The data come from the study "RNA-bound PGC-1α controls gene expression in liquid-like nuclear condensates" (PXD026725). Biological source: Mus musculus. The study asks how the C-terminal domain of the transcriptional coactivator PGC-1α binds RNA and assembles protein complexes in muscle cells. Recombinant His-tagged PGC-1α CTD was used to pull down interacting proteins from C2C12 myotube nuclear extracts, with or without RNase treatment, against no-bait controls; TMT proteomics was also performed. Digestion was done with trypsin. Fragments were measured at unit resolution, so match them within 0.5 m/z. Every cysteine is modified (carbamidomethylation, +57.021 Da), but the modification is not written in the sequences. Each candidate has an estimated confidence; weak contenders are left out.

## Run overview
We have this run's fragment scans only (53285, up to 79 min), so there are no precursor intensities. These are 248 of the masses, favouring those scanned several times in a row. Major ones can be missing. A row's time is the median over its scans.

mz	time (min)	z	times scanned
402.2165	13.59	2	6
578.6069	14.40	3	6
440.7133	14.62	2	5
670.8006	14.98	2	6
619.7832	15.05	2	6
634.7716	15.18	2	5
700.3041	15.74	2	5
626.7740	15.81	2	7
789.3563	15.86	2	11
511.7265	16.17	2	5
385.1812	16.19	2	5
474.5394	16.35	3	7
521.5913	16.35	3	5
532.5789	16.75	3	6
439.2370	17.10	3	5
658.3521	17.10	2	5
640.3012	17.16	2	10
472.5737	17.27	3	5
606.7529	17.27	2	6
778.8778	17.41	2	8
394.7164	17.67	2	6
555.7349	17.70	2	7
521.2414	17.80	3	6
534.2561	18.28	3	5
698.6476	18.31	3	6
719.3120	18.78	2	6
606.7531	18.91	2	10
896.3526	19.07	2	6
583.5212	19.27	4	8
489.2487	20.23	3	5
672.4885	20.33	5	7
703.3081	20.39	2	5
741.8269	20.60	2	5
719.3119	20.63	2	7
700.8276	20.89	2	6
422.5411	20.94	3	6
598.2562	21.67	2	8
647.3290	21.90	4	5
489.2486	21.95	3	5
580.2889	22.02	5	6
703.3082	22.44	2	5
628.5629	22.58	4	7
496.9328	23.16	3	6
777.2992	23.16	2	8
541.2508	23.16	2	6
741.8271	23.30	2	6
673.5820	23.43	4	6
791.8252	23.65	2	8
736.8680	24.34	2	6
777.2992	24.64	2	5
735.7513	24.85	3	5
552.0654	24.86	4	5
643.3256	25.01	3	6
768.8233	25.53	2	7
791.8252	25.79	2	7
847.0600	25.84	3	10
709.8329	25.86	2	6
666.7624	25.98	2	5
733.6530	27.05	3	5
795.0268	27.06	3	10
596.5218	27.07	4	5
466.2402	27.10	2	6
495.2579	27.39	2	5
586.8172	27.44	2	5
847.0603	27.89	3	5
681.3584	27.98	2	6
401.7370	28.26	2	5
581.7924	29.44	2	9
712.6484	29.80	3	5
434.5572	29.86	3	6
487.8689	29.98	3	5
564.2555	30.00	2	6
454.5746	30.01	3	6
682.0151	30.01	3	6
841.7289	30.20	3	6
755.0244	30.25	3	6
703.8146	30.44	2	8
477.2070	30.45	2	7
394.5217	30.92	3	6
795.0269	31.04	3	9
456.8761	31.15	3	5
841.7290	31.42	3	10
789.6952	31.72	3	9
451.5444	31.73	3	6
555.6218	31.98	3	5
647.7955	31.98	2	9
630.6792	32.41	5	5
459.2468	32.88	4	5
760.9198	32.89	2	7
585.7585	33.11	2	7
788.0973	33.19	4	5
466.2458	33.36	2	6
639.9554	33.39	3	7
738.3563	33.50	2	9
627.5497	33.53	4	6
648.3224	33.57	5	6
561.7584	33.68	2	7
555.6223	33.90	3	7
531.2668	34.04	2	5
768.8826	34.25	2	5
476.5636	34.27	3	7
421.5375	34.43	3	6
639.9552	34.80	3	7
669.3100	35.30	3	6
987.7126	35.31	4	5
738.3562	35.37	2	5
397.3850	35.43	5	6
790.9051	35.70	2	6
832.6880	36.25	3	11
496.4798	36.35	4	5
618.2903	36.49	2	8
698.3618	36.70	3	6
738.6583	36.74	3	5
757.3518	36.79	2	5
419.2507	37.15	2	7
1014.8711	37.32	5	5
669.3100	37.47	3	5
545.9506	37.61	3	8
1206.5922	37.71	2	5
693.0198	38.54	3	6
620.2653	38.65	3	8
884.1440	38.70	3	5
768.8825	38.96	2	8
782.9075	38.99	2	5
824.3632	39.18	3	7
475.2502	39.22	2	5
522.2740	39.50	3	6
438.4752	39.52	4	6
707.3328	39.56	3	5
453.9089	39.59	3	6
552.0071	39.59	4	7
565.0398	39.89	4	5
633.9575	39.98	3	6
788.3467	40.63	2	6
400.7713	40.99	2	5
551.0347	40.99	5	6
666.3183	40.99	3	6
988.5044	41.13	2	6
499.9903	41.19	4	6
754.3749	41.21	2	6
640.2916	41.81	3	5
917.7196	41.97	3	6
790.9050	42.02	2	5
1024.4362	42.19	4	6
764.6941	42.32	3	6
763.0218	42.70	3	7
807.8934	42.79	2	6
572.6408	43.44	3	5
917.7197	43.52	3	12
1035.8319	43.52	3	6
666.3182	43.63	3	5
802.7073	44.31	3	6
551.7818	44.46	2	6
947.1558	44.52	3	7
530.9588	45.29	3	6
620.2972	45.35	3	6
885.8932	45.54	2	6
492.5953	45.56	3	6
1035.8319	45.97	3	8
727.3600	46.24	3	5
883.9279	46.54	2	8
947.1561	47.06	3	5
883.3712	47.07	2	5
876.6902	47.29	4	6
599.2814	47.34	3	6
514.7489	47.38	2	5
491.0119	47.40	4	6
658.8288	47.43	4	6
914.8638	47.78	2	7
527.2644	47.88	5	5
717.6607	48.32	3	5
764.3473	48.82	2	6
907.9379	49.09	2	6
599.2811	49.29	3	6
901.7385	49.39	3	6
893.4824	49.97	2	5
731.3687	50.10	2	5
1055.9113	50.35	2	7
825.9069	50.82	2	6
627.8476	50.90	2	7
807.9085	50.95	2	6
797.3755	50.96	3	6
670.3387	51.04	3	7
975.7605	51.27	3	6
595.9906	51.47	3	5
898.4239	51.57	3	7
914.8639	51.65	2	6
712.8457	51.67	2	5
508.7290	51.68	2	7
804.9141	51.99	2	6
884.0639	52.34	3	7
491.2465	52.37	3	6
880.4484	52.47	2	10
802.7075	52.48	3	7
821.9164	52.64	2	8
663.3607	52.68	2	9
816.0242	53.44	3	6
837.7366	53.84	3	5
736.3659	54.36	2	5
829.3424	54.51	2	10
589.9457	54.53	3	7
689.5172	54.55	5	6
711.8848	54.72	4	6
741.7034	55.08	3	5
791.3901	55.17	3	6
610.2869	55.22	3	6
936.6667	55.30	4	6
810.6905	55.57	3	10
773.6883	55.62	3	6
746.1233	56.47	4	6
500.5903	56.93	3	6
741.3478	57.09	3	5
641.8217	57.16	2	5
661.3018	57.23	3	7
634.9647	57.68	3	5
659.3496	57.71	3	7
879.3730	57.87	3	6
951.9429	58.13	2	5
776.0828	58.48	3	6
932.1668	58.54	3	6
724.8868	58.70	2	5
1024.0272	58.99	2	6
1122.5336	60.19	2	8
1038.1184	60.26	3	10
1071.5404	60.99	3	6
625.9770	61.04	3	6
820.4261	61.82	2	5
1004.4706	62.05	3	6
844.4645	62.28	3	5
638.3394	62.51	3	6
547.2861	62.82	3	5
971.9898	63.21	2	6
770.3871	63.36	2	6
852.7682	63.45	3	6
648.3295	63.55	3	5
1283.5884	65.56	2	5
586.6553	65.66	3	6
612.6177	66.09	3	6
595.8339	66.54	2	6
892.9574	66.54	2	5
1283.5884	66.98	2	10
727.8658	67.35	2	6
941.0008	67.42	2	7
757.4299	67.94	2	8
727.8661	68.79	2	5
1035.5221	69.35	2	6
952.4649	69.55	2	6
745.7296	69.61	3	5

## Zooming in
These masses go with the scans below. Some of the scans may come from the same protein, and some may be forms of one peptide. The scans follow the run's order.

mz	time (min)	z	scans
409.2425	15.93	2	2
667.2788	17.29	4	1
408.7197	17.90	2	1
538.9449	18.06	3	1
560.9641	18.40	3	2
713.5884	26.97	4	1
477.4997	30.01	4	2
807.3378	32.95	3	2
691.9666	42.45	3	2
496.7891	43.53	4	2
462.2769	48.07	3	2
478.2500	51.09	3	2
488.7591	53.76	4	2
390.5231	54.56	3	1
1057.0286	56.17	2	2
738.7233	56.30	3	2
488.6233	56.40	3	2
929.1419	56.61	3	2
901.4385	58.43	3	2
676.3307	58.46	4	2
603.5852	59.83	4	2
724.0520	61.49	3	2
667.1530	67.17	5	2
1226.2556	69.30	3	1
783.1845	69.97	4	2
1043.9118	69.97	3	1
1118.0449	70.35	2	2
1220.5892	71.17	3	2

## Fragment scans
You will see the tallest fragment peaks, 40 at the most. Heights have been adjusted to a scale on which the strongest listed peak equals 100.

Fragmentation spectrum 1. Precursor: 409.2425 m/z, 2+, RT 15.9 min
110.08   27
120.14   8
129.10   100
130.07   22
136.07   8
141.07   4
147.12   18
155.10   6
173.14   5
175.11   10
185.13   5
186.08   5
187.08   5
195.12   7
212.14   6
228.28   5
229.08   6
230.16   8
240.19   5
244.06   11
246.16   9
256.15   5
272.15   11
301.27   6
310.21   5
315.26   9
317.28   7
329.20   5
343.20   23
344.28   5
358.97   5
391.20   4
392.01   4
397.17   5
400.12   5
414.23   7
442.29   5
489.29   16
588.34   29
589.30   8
Annotated peaks: 129.10 [y(1)-H2O], 147.12 [y(1)], 212.14 [b(2)-H2O], 228.28 [y(2)-H2O], 230.16 [b(2)], 246.16 [y(2)], 301.27 [a(3)], 317.28 [y(3)], 329.20 [b(3)], 414.23 [y(4)-H2O], 489.29 [y(5)], 588.34 [y(6)], 589.30 [y(6) isotope]
Sequence: TKVGDAVK
Certainty: almost certain, 99%
Protein: Protein CASC3 (Casc3, Q8K3W3)

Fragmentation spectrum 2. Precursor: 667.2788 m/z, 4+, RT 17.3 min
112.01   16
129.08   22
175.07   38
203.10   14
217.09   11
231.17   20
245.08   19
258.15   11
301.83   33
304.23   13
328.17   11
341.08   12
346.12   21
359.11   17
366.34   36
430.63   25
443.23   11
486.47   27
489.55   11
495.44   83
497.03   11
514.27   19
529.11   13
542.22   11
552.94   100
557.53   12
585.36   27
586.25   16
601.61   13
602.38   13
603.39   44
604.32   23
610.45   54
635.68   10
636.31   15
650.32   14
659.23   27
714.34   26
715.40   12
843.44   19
Annotated peaks: none made
Sequence: no reliable match

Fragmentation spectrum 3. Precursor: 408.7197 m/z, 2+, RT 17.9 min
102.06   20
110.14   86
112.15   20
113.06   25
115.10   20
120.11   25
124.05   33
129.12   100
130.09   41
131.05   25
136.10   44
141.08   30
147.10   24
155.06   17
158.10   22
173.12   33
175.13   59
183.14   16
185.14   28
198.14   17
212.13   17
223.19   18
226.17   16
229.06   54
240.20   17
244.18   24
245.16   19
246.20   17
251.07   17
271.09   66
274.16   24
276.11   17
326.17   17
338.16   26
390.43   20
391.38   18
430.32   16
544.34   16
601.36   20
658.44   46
Annotated peaks: 141.08 [b(2)-H2O], 158.10 [y(1)-NH3], 175.13 [y(1)], 198.14 [b(3)-H2O], 244.18 [y(5)^2+], 430.32 [y(4)], 544.34 [y(6)], 601.36 [y(7)], 658.44 [y(8)]
Sequence: GTGGGGALAR
Certainty: almost certain, 99%
Protein: Latent-transforming growth factor beta-binding protein 3 (Ltbp3, Q61810)

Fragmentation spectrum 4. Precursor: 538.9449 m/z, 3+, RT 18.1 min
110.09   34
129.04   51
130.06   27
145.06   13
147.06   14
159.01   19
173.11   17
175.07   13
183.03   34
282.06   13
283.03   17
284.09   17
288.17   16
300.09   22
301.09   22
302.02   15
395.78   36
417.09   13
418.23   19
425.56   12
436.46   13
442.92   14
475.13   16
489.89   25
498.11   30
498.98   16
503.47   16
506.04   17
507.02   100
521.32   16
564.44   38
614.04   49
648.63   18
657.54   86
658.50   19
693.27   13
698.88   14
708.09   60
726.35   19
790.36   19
Annotated peaks: 129.04 [y(1)-H2O], 147.06 [y(1)], 173.11 [a(2)], 183.03 [b(2)-H2O], 300.09 [y(3)-H2O], 301.09 [y(3)-NH3], 442.92 [y(8)^2+], 503.47 [y(5)], 507.02 [y(9)^2+], 564.44 [y(10)^2+], 614.04 [y(11)^2+], 657.54 [y(12)^2+], 708.09 [y(13)^2+]
Sequence: [+42.0106]-SATSVDQRPKGQGNK
Certainty: almost certain, 99%
Protein: YTH domain-containing family protein 3 (Ythdf3, Q8BYK6)

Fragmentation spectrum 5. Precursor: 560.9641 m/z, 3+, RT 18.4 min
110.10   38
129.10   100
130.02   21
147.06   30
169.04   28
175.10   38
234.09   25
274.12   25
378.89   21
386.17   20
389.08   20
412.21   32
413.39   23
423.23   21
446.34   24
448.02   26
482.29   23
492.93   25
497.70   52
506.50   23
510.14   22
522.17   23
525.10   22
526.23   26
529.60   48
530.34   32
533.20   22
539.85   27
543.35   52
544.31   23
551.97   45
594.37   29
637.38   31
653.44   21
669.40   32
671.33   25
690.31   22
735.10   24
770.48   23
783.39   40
Annotated peaks: 110.10 [immonium H], 129.10 [y(1)-H2O], 147.06 [y(1)], 169.04 [b(2)-NH3], 386.17 [b(8)^2+], 412.21 [y(3)], 526.23 [b(11)-H2O^2+], 594.37 [y(5)-H2O], 669.40 [y(6)], 671.33 [b(7)], 770.48 [b(8)], 783.39 [y(7)]
Sequence: GQGNKVSVQNGSIHQK
Certainty: highly likely, 90%
Protein: YTH domain-containing family protein 3 (Ythdf3, Q8BYK6)

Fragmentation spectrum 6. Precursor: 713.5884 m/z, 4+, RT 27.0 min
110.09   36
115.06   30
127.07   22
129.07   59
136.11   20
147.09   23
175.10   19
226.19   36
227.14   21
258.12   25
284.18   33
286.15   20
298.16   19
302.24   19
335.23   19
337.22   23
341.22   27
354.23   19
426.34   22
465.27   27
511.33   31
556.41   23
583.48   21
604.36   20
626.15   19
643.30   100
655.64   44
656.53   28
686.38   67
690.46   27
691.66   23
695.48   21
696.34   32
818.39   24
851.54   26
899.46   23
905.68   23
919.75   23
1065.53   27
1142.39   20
Annotated peaks: 110.09 [immonium H], 129.07 [y(1)-H2O], 147.09 [y(1)], 284.18 [y(2)], 302.24 [b(3)], 511.33 [b(5)-H2O], 919.75 [y(17)^2+], 1065.53 [y(8)]
Sequence: TSIVQAAAGGGTGGGSNNGKTPVCHQCHK
Certainty: highly likely, 90%
Protein: PDZ and LIM domain protein 7 (Pdlim7, Q3TJD7)

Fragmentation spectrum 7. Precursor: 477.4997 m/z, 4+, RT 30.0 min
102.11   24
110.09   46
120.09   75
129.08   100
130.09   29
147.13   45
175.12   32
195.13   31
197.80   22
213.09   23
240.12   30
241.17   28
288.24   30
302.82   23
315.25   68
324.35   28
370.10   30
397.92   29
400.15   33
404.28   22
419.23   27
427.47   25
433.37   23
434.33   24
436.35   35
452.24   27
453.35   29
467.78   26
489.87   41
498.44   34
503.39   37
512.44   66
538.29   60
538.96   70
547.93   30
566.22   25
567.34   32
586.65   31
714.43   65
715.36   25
Annotated peaks: 110.09 [immonium H], 120.09 [immonium F], 129.08 [y(1)-H2O], 147.13 [y(1)], 315.25 [y(3)], 324.35 [b(3)-H2O or b(6)-H2O^2+], 397.92 [b(7)^2+], 434.33 [y(4)-H2O], 452.24 [y(4)], 467.78 [b(9)-H2O^2+], 512.44 [b(10)^2+], 547.93 [b(11)^2+], 567.34 [y(5)], 714.43 [y(6)], 715.36 [y(6) isotope]
Sequence: KRGPPEETGAAVFDHPAK
Certainty: almost certain, 99%
Protein: Cyclin-T1 (Ccnt1, Q9QWV9)

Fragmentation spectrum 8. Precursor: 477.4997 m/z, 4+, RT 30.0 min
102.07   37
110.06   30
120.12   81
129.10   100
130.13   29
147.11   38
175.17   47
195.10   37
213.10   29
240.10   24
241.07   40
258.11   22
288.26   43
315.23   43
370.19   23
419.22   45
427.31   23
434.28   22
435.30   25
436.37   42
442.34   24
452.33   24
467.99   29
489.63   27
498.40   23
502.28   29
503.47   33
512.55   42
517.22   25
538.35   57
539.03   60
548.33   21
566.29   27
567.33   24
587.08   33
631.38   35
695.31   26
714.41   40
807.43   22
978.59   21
The same precursor as scan 7 and at about the same time. Shared peaks include scan 7's b(10)^2+, y(1), y(3), y(4) and y(6).
Annotated peaks: 110.06 [immonium H], 120.12 [immonium F], 129.10 [y(1)-H2O], 147.11 [y(1)], 315.23 [y(3)], 434.28 [y(4)-H2O], 435.30 [y(4)-NH3], 452.33 [y(4)], 467.99 [b(9)-H2O^2+], 503.47 [b(10)-H2O^2+], 512.55 [b(10)^2+], 539.03 [b(11)-H2O^2+], 714.41 [y(6)]
Sequence: KRGPPEETGAAVFDHPAK
Certainty: highly likely, 90%
Protein: Cyclin-T1 (Ccnt1, Q9QWV9)

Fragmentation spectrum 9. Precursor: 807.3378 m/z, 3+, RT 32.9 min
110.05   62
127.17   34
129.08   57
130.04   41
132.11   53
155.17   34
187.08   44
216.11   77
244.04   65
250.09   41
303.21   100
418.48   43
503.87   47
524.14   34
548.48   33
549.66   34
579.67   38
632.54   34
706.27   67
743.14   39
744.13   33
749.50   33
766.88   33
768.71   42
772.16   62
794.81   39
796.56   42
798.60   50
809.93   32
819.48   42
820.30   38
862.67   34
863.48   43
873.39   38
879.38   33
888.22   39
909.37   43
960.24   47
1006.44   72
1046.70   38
Annotated peaks: 110.05 [immonium H], 216.11 [a(2)], 244.04 [b(2)], 303.21 [y(2)], 418.48 [y(3)], 706.27 [y(5)], 772.16 [y(13)^2+], 819.48 [y(6)], 960.24 [y(16)^2+], 1046.70 [y(9)]
Sequence: GWGNSDCTHDEDAGVICKDQR
Certainty: highly likely, 90%
Protein: Lysyl oxidase homolog 3 (Loxl3, Q9Z175)

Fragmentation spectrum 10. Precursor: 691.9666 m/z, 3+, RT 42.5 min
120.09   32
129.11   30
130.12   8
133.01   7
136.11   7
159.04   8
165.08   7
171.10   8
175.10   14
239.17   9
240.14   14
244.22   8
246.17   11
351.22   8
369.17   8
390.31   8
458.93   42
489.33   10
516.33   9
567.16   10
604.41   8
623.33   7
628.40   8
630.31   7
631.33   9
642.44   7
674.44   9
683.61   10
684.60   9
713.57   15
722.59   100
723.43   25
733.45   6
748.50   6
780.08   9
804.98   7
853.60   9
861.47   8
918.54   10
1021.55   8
Annotated peaks: 120.09 [immonium F], 159.04 [b(2)], 175.10 [y(1)], 390.31 [y(3)], 489.33 [y(4)], 604.41 [y(5)], 733.45 [y(6)], 748.50 [y(12)^2+], 804.98 [y(13)^2+], 861.47 [y(7)], 1021.55 [y(8)]
Sequence: ASFCLEDTECQEDVSKR
Certainty: almost certain, 99%
Protein: Lysyl oxidase homolog 3 (Loxl3, Q9Z175)

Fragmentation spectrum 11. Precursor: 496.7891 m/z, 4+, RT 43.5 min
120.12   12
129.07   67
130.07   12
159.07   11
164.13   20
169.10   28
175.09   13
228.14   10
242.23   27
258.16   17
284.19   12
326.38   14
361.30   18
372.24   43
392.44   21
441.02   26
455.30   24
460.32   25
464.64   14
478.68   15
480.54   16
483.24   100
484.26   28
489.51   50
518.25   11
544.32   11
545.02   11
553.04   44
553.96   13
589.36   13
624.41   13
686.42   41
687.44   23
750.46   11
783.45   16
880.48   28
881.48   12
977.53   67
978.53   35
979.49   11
Annotated peaks: 129.07 [a(1)], 175.09 [y(1)], 242.23 [b(4)^2+], 258.16 [b(2)], 361.30 [y(3)], 392.44 [y(7)^2+], 455.30 [a(4)], 460.32 [y(4)], 483.24 [b(4)], 484.26 [b(4) isotope], 489.51 [y(9)^2+], 553.04 [b(10)^2+], 589.36 [y(5)], 686.42 [y(6)], 687.44 [y(6) isotope], 783.45 [y(7)], 880.48 [y(8)], 881.48 [y(8) isotope], 977.53 [y(9)], 978.53 [y(9) isotope]
Sequence: RTPQPVSIKPPPPEVVSR
Certainty: almost certain, 99%
Protein: Protein CASC3 (Casc3, Q8K3W3)

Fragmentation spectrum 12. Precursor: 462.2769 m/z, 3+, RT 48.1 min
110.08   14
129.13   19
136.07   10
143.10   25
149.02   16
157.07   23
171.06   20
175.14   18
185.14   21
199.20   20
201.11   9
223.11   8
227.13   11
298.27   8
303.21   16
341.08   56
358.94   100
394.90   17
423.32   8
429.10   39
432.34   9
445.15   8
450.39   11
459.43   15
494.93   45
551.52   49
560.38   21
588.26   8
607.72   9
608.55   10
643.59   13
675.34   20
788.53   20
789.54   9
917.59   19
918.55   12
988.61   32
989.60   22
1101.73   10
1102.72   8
Annotated peaks: 143.10 [a(2)], 157.07 [y(1)-H2O], 171.06 [b(2)], 175.14 [y(1)], 199.20 [b(4)^2+], 303.21 [y(2)], 394.90 [y(6)^2+], 432.34 [y(3)], 450.39 [y(7)-H2O^2+ or b(5)-H2O], 459.43 [y(7)^2+], 494.93 [y(8)^2+], 551.52 [y(9)^2+], 560.38 [y(4)], 607.72 [y(10)^2+], 643.59 [y(11)^2+], 675.34 [y(5)], 788.53 [y(6)], 789.54 [y(6) isotope], 917.59 [y(7)], 918.55 [y(7) isotope], 988.61 [y(8)], 989.60 [y(8) isotope], 1101.73 [y(9)], 1102.72 [y(9) isotope]
Sequence: VAILAELDKEKR
Certainty: almost certain, 99%
Protein: SOSS complex subunit C (Inip, Q3TXT3)

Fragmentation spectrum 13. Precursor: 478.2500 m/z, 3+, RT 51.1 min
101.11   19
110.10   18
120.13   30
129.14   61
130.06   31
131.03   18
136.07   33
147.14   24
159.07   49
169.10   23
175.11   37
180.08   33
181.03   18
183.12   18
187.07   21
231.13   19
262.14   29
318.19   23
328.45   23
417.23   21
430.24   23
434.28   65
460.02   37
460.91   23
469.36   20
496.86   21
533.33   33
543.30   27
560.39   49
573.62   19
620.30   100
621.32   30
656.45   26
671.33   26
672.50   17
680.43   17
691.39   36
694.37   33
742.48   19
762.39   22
Annotated peaks: 101.11 [a(1)], 159.07 [immonium W], 175.11 [y(1)], 417.23 [y(3)-NH3], 430.24 [b(3)], 434.28 [y(3)], 533.33 [y(4)], 543.30 [b(4)], 620.30 [y(5)], 621.32 [y(5) isotope], 671.33 [b(5)], 691.39 [y(6)], 742.48 [b(6)], 762.39 [y(7)]
Sequence: KWDLQAASVVCR
Certainty: almost certain, 99%
Protein: Lysyl oxidase homolog 3 (Loxl3, Q9Z175)

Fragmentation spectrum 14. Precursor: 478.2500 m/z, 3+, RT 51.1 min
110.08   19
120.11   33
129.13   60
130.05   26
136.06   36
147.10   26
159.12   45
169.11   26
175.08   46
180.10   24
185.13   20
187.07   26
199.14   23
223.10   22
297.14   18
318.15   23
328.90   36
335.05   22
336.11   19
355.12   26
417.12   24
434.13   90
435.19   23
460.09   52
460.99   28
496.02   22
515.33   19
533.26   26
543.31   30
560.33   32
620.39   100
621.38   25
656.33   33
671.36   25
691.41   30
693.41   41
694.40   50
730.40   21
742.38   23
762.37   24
The same precursor as scan 13 and at about the same time. The peaks in common include scan 13's b(5), b(6), y(1), y(3), y(4), y(5), y(6) and y(7).
Annotated peaks: 159.12 [immonium W], 175.08 [y(1)], 297.14 [b(2)-H2O], 318.15 [y(2)-NH3], 335.05 [y(2)], 434.13 [y(3)], 435.19 [y(3) isotope], 515.33 [a(4) or y(4)-H2O], 533.26 [y(4)], 543.31 [b(4)], 620.39 [y(5)], 621.38 [y(5) isotope], 671.36 [b(5)], 691.41 [y(6)], 742.38 [b(6)], 762.37 [y(7)]
Sequence: KWDLQAASVVCR
Certainty: almost certain, 99%
Protein: Lysyl oxidase homolog 3 (Loxl3, Q9Z175)

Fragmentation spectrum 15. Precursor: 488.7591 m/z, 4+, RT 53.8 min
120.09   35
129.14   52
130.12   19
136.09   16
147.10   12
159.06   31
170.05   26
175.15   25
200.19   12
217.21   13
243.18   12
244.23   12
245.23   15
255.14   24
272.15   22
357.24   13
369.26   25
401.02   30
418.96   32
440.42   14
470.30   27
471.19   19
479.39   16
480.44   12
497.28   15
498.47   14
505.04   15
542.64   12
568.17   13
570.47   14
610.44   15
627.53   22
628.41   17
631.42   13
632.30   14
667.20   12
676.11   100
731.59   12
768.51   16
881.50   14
Annotated peaks: 120.09 [immonium F], 159.06 [immonium W], 175.15 [y(1)], 272.15 [a(2)], 369.26 [y(3)], 418.96 [y(11)^3+], 497.28 [y(4)], 568.17 [y(5)], 627.53 [y(11)^2+], 676.11 [y(12)^2+], 768.51 [y(7)], 881.50 [y(8)]
Sequence: WLSSQPPFKLEAAQGHR
Certainty: almost certain, 99%
Protein: Cyclin-T1 (Ccnt1, Q9QWV9)

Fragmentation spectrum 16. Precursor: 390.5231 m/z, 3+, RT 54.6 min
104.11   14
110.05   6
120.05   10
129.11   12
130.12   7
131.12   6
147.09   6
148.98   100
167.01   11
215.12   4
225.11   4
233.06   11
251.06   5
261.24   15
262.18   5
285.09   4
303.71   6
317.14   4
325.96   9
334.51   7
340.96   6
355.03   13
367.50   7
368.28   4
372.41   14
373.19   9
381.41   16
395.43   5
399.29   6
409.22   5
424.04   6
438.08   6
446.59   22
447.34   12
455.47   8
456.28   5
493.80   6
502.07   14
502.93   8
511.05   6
Annotated peaks: 129.11 [y(1)-H2O], 325.96 [b(6)^2+], 372.41 [y(6)-H2O^2+], 381.41 [y(6)^2+], 409.22 [b(4)]
Sequence: SSSM[+15.9949]EICVIK
Certainty: about even, 60%
Not ruled out: none of these (about even, 40%)
Protein: Protocadherin-19 (Pcdh19, Q80TF3), if the peptide is right

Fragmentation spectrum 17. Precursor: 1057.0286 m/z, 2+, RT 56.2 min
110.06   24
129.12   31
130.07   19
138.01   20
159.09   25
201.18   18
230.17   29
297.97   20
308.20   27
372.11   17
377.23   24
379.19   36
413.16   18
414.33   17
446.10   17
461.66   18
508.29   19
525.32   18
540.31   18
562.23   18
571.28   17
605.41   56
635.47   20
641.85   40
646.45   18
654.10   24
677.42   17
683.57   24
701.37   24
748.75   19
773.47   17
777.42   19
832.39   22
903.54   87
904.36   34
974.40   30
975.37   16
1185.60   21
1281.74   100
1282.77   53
Annotated peaks: 129.12 [y(1)-H2O], 159.09 [b(2)], 230.17 [b(3)], 377.23 [b(4)], 446.10 [b(5)-H2O], 677.42 [y(7)], 701.37 [b(8)-H2O], 832.39 [b(9)], 903.54 [y(9)], 904.36 [y(9) isotope], 974.40 [y(10)], 975.37 [y(10) isotope], 1281.74 [y(13)], 1282.77 [y(13) isotope]
Sequence: TGAM[+15.9949]STGPLPPLAPEGESVASK
Certainty: highly likely, 90%
Protein: Latent-transforming growth factor beta-binding protein 3 (Ltbp3, Q61810)

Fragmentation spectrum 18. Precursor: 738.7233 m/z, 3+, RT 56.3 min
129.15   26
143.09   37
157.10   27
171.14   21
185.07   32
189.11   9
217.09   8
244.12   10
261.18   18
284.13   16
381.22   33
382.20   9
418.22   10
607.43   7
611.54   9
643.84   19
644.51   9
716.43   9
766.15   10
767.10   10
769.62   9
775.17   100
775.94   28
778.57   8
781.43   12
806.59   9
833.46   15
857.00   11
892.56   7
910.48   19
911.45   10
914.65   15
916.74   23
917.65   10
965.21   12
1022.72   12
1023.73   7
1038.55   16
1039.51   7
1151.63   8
Annotated peaks: 129.15 [y(1)-H2O], 157.10 [a(2)], 185.07 [b(2)], 244.12 [y(2)-NH3], 261.18 [y(2)], 611.54 [y(17)^3+], 643.84 [y(18)^3+], 716.43 [y(7)], 766.15 [y(14)-H2O^2+], 775.17 [y(14)^2+], 916.74 [y(17)^2+], 965.21 [y(18)^2+]
Sequence: ALTPPADPPRYTFAPSASLNK
Certainty: highly likely, 90%
Protein: PDZ and LIM domain protein 7 (Pdlim7, Q3TJD7)

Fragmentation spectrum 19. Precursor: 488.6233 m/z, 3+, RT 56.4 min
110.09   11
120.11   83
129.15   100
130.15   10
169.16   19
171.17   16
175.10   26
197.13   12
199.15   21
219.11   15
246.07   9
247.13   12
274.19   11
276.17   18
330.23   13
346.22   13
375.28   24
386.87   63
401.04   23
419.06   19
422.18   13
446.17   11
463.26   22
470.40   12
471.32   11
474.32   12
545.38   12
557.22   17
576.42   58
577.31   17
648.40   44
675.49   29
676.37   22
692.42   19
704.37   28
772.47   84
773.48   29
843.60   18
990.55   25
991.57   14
Annotated peaks: 120.11 [immonium F], 175.10 [y(1)], 276.17 [b(2)], 375.28 [b(3)], 386.87 [y(6)^2+], 422.18 [y(7)^2+], 463.26 [y(3)], 474.32 [b(4)], 545.38 [y(9)^2+], 576.42 [y(4)], 577.31 [y(4) isotope], 675.49 [y(5)], 692.42 [b(6)], 772.47 [y(6)], 773.48 [y(6) isotope], 843.60 [y(7)], 990.55 [y(8)], 991.57 [y(8) isotope]
Sequence: FKVVFAPVICKR
Certainty: almost certain, 99%
Protein: Latent-transforming growth factor beta-binding protein 3 (Ltbp3, Q61810)

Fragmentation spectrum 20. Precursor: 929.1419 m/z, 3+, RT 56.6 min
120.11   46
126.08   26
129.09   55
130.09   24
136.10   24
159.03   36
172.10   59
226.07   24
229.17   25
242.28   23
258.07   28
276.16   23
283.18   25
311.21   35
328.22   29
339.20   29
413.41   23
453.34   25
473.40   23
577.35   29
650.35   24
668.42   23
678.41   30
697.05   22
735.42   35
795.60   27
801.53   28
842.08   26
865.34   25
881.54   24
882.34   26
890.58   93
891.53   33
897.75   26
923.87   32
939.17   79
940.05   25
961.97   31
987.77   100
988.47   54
Annotated peaks: 129.09 [y(1)-H2O], 136.10 [b(3)^2+], 159.03 [immonium W], 172.10 [b(2)], 276.16 [y(2)], 311.21 [b(4)-NH3], 328.22 [b(4)], 577.35 [y(4)], 678.41 [y(5)], 735.42 [y(6)], 842.08 [y(14)^2+], 881.54 [a(11) or y(15)-H2O^2+], 890.58 [y(15)^2+], 939.17 [y(16)^2+], 987.77 [y(17)^2+]
Sequence: GNVGIGGSAVPPPPIKHNMNIGTWDEK
Certainty: highly likely, 90%
Protein: YTH domain-containing family protein 3 (Ythdf3, Q8BYK6)

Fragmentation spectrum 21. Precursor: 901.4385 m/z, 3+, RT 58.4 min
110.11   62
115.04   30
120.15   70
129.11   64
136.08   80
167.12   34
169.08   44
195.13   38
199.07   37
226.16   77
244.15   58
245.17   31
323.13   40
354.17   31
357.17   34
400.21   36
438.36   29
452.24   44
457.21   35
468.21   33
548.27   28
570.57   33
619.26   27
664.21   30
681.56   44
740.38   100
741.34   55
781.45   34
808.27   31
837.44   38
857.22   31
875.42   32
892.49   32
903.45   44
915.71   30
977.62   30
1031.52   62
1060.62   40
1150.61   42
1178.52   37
Annotated peaks: 110.11 [immonium H], 120.15 [immonium F], 129.11 [y(1)-H2O], 136.08 [immonium Y], 226.16 [y(2)-H2O], 244.15 [y(2)], 400.21 [b(4)], 452.24 [b(8)^2+], 457.21 [b(5)], 468.21 [y(4)], 664.21 [y(11)^2+], 740.38 [b(7)], 741.34 [b(7) isotope], 903.45 [b(8)], 1031.52 [b(9)], 1060.62 [b(18)^2+], 1178.52 [b(10)]
Sequence: ARGDGPWYQFPTPEKEFIDHSPK
Certainty: almost certain, 99%
Protein: NADH dehydrogenase [ubiquinone] 1 beta subcomplex subunit 5, mitochondrial (Ndufb5, Q9CQH3)

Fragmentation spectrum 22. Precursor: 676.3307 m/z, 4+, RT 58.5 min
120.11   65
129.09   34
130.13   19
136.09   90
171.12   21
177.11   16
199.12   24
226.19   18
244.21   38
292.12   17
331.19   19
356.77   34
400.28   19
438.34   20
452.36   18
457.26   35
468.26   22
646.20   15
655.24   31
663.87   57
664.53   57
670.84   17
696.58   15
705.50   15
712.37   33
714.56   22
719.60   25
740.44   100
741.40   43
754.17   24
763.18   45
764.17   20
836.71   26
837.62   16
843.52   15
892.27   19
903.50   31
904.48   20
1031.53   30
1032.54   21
The same neutral mass as scan 21, in a different charge state and at about the same time. The peaks in common include scan 21's b(5), b(7), b(8), b(8)^2+, b(9), y(2), y(4) and y(11)^2+.
Annotated peaks: 120.11 [immonium F], 129.09 [y(1)-H2O], 136.09 [immonium Y], 226.19 [y(2)-H2O], 244.21 [y(2)], 292.12 [y(5)^2+], 331.19 [y(3)], 400.28 [b(4)], 452.36 [b(8)^2+], 457.26 [b(5)], 468.26 [y(4)], 655.24 [y(16)^3+], 663.87 [y(11)^2+], 705.50 [y(12)-H2O^2+], 712.37 [a(7)], 714.56 [y(12)^2+], 740.44 [b(7)], 741.40 [b(7) isotope], 754.17 [y(13)-H2O^2+], 763.18 [y(13)^2+], 836.71 [y(14)^2+], 843.52 [y(7)], 903.50 [b(8)], 904.48 [b(8) isotope], 1031.53 [b(9)], 1032.54 [b(9) isotope]
Sequence: ARGDGPWYQFPTPEKEFIDHSPK
Certainty: almost certain, 99%
Protein: NADH dehydrogenase [ubiquinone] 1 beta subcomplex subunit 5, mitochondrial (Ndufb5, Q9CQH3)

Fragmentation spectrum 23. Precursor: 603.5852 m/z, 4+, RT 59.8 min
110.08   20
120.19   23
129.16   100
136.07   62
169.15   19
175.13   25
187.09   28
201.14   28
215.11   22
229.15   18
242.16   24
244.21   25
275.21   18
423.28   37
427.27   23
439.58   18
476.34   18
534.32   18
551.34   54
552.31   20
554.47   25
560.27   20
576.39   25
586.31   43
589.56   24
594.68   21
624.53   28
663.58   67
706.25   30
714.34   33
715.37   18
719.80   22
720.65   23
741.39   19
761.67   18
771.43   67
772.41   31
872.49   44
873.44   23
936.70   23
Annotated peaks: 120.19 [immonium F], 136.07 [immonium Y], 175.13 [y(1)], 242.16 [b(2)], 423.28 [y(3)], 427.27 [b(5)], 534.32 [y(4)-NH3], 551.34 [y(4)], 552.31 [y(4) isotope], 663.58 [b(13)^2+], 714.34 [y(5)], 715.37 [y(5) isotope], 761.67 [b(15)-H2O^2+], 771.43 [y(6)], 772.41 [y(6) isotope], 872.49 [y(7)], 873.44 [y(7) isotope], 936.70 [y(16)^2+]
Sequence: IKGAGLQLFRPSGITTGYQTFR
Certainty: almost certain, 99%
Protein: Beta-1,4-galactosyltransferase 7 (B4galt7, Q8R087)

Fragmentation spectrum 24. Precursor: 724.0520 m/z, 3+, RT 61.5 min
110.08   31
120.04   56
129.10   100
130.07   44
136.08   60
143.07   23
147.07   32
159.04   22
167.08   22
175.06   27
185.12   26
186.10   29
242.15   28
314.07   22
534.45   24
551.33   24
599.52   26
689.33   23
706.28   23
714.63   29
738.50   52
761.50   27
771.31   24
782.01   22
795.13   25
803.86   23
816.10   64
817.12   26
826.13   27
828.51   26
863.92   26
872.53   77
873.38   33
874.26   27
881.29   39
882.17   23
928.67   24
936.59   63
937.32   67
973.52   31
Relative to scan 23, this peptide measures about 241.18 Da lighter. Shared peaks include that scan's y(1), y(4), y(6) and y(16)^2+. Moved by the same mass: scan 23's b(5) to 186.10 (b(3) here).
Annotated peaks: 120.04 [immonium F], 129.10 [b(2)], 136.08 [immonium Y], 175.06 [y(1)], 186.10 [b(3)], 551.33 [y(4)], 599.52 [b(12)^2+], 771.31 [y(6)], 816.10 [y(14)^2+], 872.53 [y(7) or y(15)^2+], 936.59 [y(16)^2+], 973.52 [y(8)]
Sequence: GAGLQLFRPSGITTGYQTFR
Certainty: almost certain, 99%
Protein: Beta-1,4-galactosyltransferase 7 (B4galt7, Q8R087)

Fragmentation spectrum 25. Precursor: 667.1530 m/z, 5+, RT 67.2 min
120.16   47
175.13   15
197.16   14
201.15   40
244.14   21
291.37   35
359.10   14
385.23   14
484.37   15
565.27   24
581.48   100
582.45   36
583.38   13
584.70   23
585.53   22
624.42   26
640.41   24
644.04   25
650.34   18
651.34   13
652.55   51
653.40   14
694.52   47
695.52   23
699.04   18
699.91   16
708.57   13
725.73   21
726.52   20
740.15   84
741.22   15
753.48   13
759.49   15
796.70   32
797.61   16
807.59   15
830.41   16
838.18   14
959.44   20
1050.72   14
Annotated peaks: 120.16 [immonium F], 175.13 [y(1)], 291.37 [y(5)^2+], 385.23 [y(3)], 484.37 [y(4)], 565.27 [b(16)^3+], 581.48 [y(5)], 582.45 [y(5) isotope], 584.70 [b(12)^2+], 694.52 [y(6)], 695.52 [y(6) isotope], 699.04 [y(13)^2+ or b(20)^3+], 740.15 [b(14)^2+], 796.70 [b(15)^2+], 807.59 [y(7)], 838.18 [b(16)-H2O^2+], 959.44 [b(18)-H2O^2+]
Sequence: AALQHAHAHSSGYFITQDSAFGNLILPVLPR
Certainty: highly likely, 90%
Protein: SOSS complex subunit C (Inip, Q3TXT3)

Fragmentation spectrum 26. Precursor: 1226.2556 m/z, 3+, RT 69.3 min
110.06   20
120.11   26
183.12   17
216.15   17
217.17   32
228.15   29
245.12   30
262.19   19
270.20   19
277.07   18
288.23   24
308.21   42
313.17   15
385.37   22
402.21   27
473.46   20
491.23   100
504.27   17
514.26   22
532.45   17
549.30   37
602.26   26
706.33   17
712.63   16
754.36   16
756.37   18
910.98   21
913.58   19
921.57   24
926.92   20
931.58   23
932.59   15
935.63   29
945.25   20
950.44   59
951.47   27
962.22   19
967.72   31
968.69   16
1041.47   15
Annotated peaks: 110.06 [immonium H], 120.11 [immonium F], 270.20 [b(3)-H2O], 288.23 [b(3)], 402.21 [b(4)], 491.23 [y(4)], 532.45 [y(9)^2+], 549.30 [b(5)], 602.26 [y(5)-NH3], 706.33 [y(6)], 712.63 [y(13)^2+], 945.25 [y(18)^2+], 950.44 [y(8)], 951.47 [y(8) isotope]
Sequence: SSLNFPFPPLPTM[+15.9949]TQLPGHSSDTSGLPFSQPSCK picked at isotope +1
Certainty: about even, 45%
Not ruled out: SSLNFPFPPLPTMTQLP[+15.9949]GHSSDTSGLPFSQPSCK picked at isotope +1 (less likely, 20%); SSLNFPFPP[+15.9949]LPTMTQLPGHSSDTSGLPFSQPSCK picked at isotope +1 (less likely, 5%); SSLNFPFPPLP[+15.9949]TMTQLPGHSSDTSGLPFSQPSCK picked at isotope +1 (less likely, 5%); none of these (less likely, 25%)
Protein: Cyclin-T1 (Ccnt1, Q9QWV9), if the peptide is right

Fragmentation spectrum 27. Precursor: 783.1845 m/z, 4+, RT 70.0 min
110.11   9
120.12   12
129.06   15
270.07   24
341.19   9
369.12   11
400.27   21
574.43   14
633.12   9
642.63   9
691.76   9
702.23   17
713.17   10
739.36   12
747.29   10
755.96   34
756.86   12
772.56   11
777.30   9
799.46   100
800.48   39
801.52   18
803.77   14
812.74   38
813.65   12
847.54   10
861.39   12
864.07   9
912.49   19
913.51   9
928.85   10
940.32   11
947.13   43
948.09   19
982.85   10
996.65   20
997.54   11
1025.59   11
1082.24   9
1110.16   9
Annotated peaks: 110.11 [immonium H], 400.27 [y(8)^2+], 574.43 [y(6) or b(16)^3+], 702.23 [y(7)], 755.96 [b(14)^2+], 799.46 [y(8)], 800.48 [y(8) isotope], 812.74 [b(15)^2+], 861.39 [b(16)^2+], 912.49 [y(9)], 913.51 [y(9) isotope], 947.13 [b(18)^2+], 996.65 [b(19)^2+], 1025.59 [y(10)]
Sequence: LSETETGKHVSILDLPGDVLIIPQATLGGR
Certainty: highly likely, 90%
Protein: D-aminoacyl-tRNA deacylase 2 (Dtd2, Q8BHA3)

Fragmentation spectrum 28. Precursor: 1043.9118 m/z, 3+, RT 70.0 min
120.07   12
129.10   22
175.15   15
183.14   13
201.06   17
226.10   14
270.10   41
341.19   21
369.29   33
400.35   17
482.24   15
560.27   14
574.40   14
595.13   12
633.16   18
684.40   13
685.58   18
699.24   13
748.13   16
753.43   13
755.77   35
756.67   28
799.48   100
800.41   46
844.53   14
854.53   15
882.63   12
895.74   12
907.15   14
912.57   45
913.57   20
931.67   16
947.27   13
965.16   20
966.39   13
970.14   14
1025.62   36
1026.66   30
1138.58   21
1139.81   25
The same neutral mass as scan 27, in a different charge state and at about the same time. Shared peaks include scan 27's b(14)^2+, b(18)^2+, y(8), y(8)^2+, y(9) and y(10).
Annotated peaks: 175.15 [y(1)], 183.14 [b(2)-H2O], 201.06 [b(2)], 400.35 [y(8)^2+], 560.27 [b(5)], 574.40 [y(6)], 684.40 [y(7)-H2O], 755.77 [b(14)^2+], 799.48 [y(8)], 800.41 [y(8) isotope], 912.57 [y(9)], 913.57 [y(9) isotope], 947.27 [b(18)^2+], 1025.62 [y(10)], 1026.66 [y(10) isotope], 1138.58 [y(11)]
Sequence: LSETETGKHVSILDLPGDVLIIPQATLGGR
Certainty: highly likely, 90%
Protein: D-aminoacyl-tRNA deacylase 2 (Dtd2, Q8BHA3)

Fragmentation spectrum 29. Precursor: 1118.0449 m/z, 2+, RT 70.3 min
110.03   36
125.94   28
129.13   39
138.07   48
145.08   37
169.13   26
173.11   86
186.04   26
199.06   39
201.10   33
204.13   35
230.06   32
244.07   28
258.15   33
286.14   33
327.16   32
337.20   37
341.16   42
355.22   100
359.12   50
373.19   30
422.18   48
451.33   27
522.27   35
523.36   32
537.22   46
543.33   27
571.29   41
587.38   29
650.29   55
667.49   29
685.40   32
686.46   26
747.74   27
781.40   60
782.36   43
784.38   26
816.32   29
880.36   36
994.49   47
Annotated peaks: 129.13 [y(1)-H2O], 145.08 [a(2)], 173.11 [b(2)], 244.07 [y(2)-H2O], 258.15 [a(3)], 286.14 [b(3)], 355.22 [b(4)-H2O], 373.19 [b(4)], 422.18 [y(3)], 537.22 [y(4)], 543.33 [b(6)], 650.29 [y(5)], 781.40 [y(6)], 880.36 [y(7)], 994.49 [y(8)]
Sequence: TALSIGGAPCTVLNVMLDCDK
Certainty: almost certain, 99%
Protein: Beta-1,4-galactosyltransferase 7 (B4galt7, Q8R087)

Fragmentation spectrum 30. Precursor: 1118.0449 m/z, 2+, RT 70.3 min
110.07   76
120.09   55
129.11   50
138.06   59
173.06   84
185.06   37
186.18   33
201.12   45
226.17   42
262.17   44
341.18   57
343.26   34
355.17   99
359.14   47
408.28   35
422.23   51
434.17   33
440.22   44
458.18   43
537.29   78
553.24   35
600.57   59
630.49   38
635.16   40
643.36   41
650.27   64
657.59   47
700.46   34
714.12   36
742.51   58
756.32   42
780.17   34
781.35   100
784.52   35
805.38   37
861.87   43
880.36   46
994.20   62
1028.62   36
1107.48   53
Same precursor as scan 29 and at about the same time. The peaks in common include that scan's b(2), y(3), y(4), y(5), y(6) and y(7).
Annotated peaks: 129.11 [y(1)-H2O], 173.06 [b(2)], 262.17 [y(2)], 355.17 [b(4)-H2O], 422.23 [y(3)], 537.29 [y(4)], 650.27 [y(5)], 781.35 [y(6)], 880.36 [y(7)], 1107.48 [y(9)]
Sequence: TALSIGGAPCTVLNVMLDCDK
Certainty: almost certain, 99%
Protein: Beta-1,4-galactosyltransferase 7 (B4galt7, Q8R087)

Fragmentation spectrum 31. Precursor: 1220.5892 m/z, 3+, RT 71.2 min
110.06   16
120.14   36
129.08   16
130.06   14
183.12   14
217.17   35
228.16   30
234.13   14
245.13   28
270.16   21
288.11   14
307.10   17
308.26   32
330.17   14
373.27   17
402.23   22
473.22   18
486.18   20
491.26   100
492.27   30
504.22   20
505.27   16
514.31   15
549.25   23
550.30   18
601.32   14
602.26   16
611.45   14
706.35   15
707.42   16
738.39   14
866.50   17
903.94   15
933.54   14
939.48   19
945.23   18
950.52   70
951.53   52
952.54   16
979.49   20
Annotated peaks: 110.06 [immonium H], 120.14 [immonium F], 129.08 [y(1)-H2O], 270.16 [b(3)-H2O], 288.11 [b(3)], 307.10 [y(2)], 402.23 [b(4)], 473.22 [y(4)-H2O], 491.26 [y(4)], 492.27 [y(4) isotope], 549.25 [b(5)], 601.32 [y(5)-H2O], 602.26 [y(5)-NH3], 706.35 [y(6)], 933.54 [y(8)-NH3], 945.23 [y(18)^2+], 950.52 [y(8)], 951.53 [y(8) isotope]
Sequence: SSLNFPFPPLPTMTQLPGHSSDTSGLPFSQPSCK
Certainty: about even, 60%
Not ruled out: none of these (about even, 40%)
Protein: Cyclin-T1 (Ccnt1, Q9QWV9), if the peptide is right

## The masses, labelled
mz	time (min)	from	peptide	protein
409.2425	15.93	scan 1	TKVGDAVK	Casc3
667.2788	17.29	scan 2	unassigned	-
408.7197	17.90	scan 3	GTGGGGALAR	Ltbp3
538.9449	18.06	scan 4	[+42.0106]-SATSVDQRPKGQGNK	Ythdf3
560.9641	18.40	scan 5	GQGNKVSVQNGSIHQK	Ythdf3
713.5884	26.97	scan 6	TSIVQAAAGGGTGGGSNNGKTPVCHQCHK	Pdlim7
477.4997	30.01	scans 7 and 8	KRGPPEETGAAVFDHPAK	Ccnt1
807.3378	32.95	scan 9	GWGNSDCTHDEDAGVICKDQR	Loxl3
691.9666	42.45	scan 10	ASFCLEDTECQEDVSKR	Loxl3
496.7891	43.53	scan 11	RTPQPVSIKPPPPEVVSR	Casc3
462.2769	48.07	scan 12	VAILAELDKEKR	Inip
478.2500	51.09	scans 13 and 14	KWDLQAASVVCR	Loxl3
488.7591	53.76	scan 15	WLSSQPPFKLEAAQGHR	Ccnt1
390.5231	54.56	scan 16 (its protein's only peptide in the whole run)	SSSM[+15.9949]EICVIK (uncertain)	Pcdh19, if the peptide is right (rests on one peptide)
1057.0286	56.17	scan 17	TGAM[+15.9949]STGPLPPLAPEGESVASK	Ltbp3
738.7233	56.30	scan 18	ALTPPADPPRYTFAPSASLNK	Pdlim7
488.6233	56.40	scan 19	FKVVFAPVICKR	Ltbp3
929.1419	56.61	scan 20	GNVGIGGSAVPPPPIKHNMNIGTWDEK	Ythdf3
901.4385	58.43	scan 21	ARGDGPWYQFPTPEKEFIDHSPK	Ndufb5
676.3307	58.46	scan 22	ARGDGPWYQFPTPEKEFIDHSPK	Ndufb5
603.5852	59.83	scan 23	IKGAGLQLFRPSGITTGYQTFR	B4galt7
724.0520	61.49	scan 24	GAGLQLFRPSGITTGYQTFR	B4galt7
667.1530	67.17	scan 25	AALQHAHAHSSGYFITQDSAFGNLILPVLPR	Inip
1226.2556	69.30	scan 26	SSLNFPFPPLPTM[+15.9949]TQLPGHSSDTSGLPFSQPSCK picked at isotope +1 (only a guess)	Ccnt1, if the peptide is right
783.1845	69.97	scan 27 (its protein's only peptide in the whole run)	LSETETGKHVSILDLPGDVLIIPQATLGGR	Dtd2 (rests on one peptide)
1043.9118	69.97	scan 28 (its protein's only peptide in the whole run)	LSETETGKHVSILDLPGDVLIIPQATLGGR	Dtd2 (rests on one peptide)
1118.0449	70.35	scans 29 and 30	TALSIGGAPCTVLNVMLDCDK	B4galt7
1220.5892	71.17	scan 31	SSLNFPFPPLPTMTQLPGHSSDTSGLPFSQPSCK (uncertain)	Ccnt1, if the peptide is right

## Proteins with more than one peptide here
- Scans 1 and 11: 2 peptides of Protein CASC3 (Casc3, Q8K3W3). These scans cover residues 409-416 and 678-695 of its 698 residues.
- Scans 3, 17 and 19: 3 peptides of Latent-transforming growth factor beta-binding protein 3 (Ltbp3, Q61810). These scans cover residues 47-56, 59-70 and 158-179 of its 1253 residues.
- Scans 4, 5 and 20: 3 peptides of YTH domain-containing family protein 3 (Ythdf3, Q8BYK6). These scans cover residues 2-27 and 256-282 of its 585 residues.
- Scans 6 and 18: 2 peptides of PDZ and LIM domain protein 7 (Pdlim7, Q3TJD7). These scans cover residues 94-114 and 259-287 of its 457 residues.
- Scans 7, 8 and 15: 2 peptides of Cyclin-T1 (Ccnt1, Q9QWV9). These scans cover residues 334-350 and 572-589 of its 724 residues. Scans 26 and 31 may belong here too.
- Scans 9, 10, 13 and 14: 3 peptides of Lysyl oxidase homolog 3 (Loxl3, Q9Z175). These scans cover residues 129-149, 336-347 and 636-652 of its 754 residues.
- Scans 12 and 25: 2 peptides of SOSS complex subunit C (Inip, Q3TXT3). These scans cover residues 16-27 and 70-100 of its 104 residues.
- Scans 23, 24, 29 and 30: 3 peptides of Beta-1,4-galactosyltransferase 7 (B4galt7, Q8R087). These scans cover residues 235-256 and 298-318 of its 327 residues.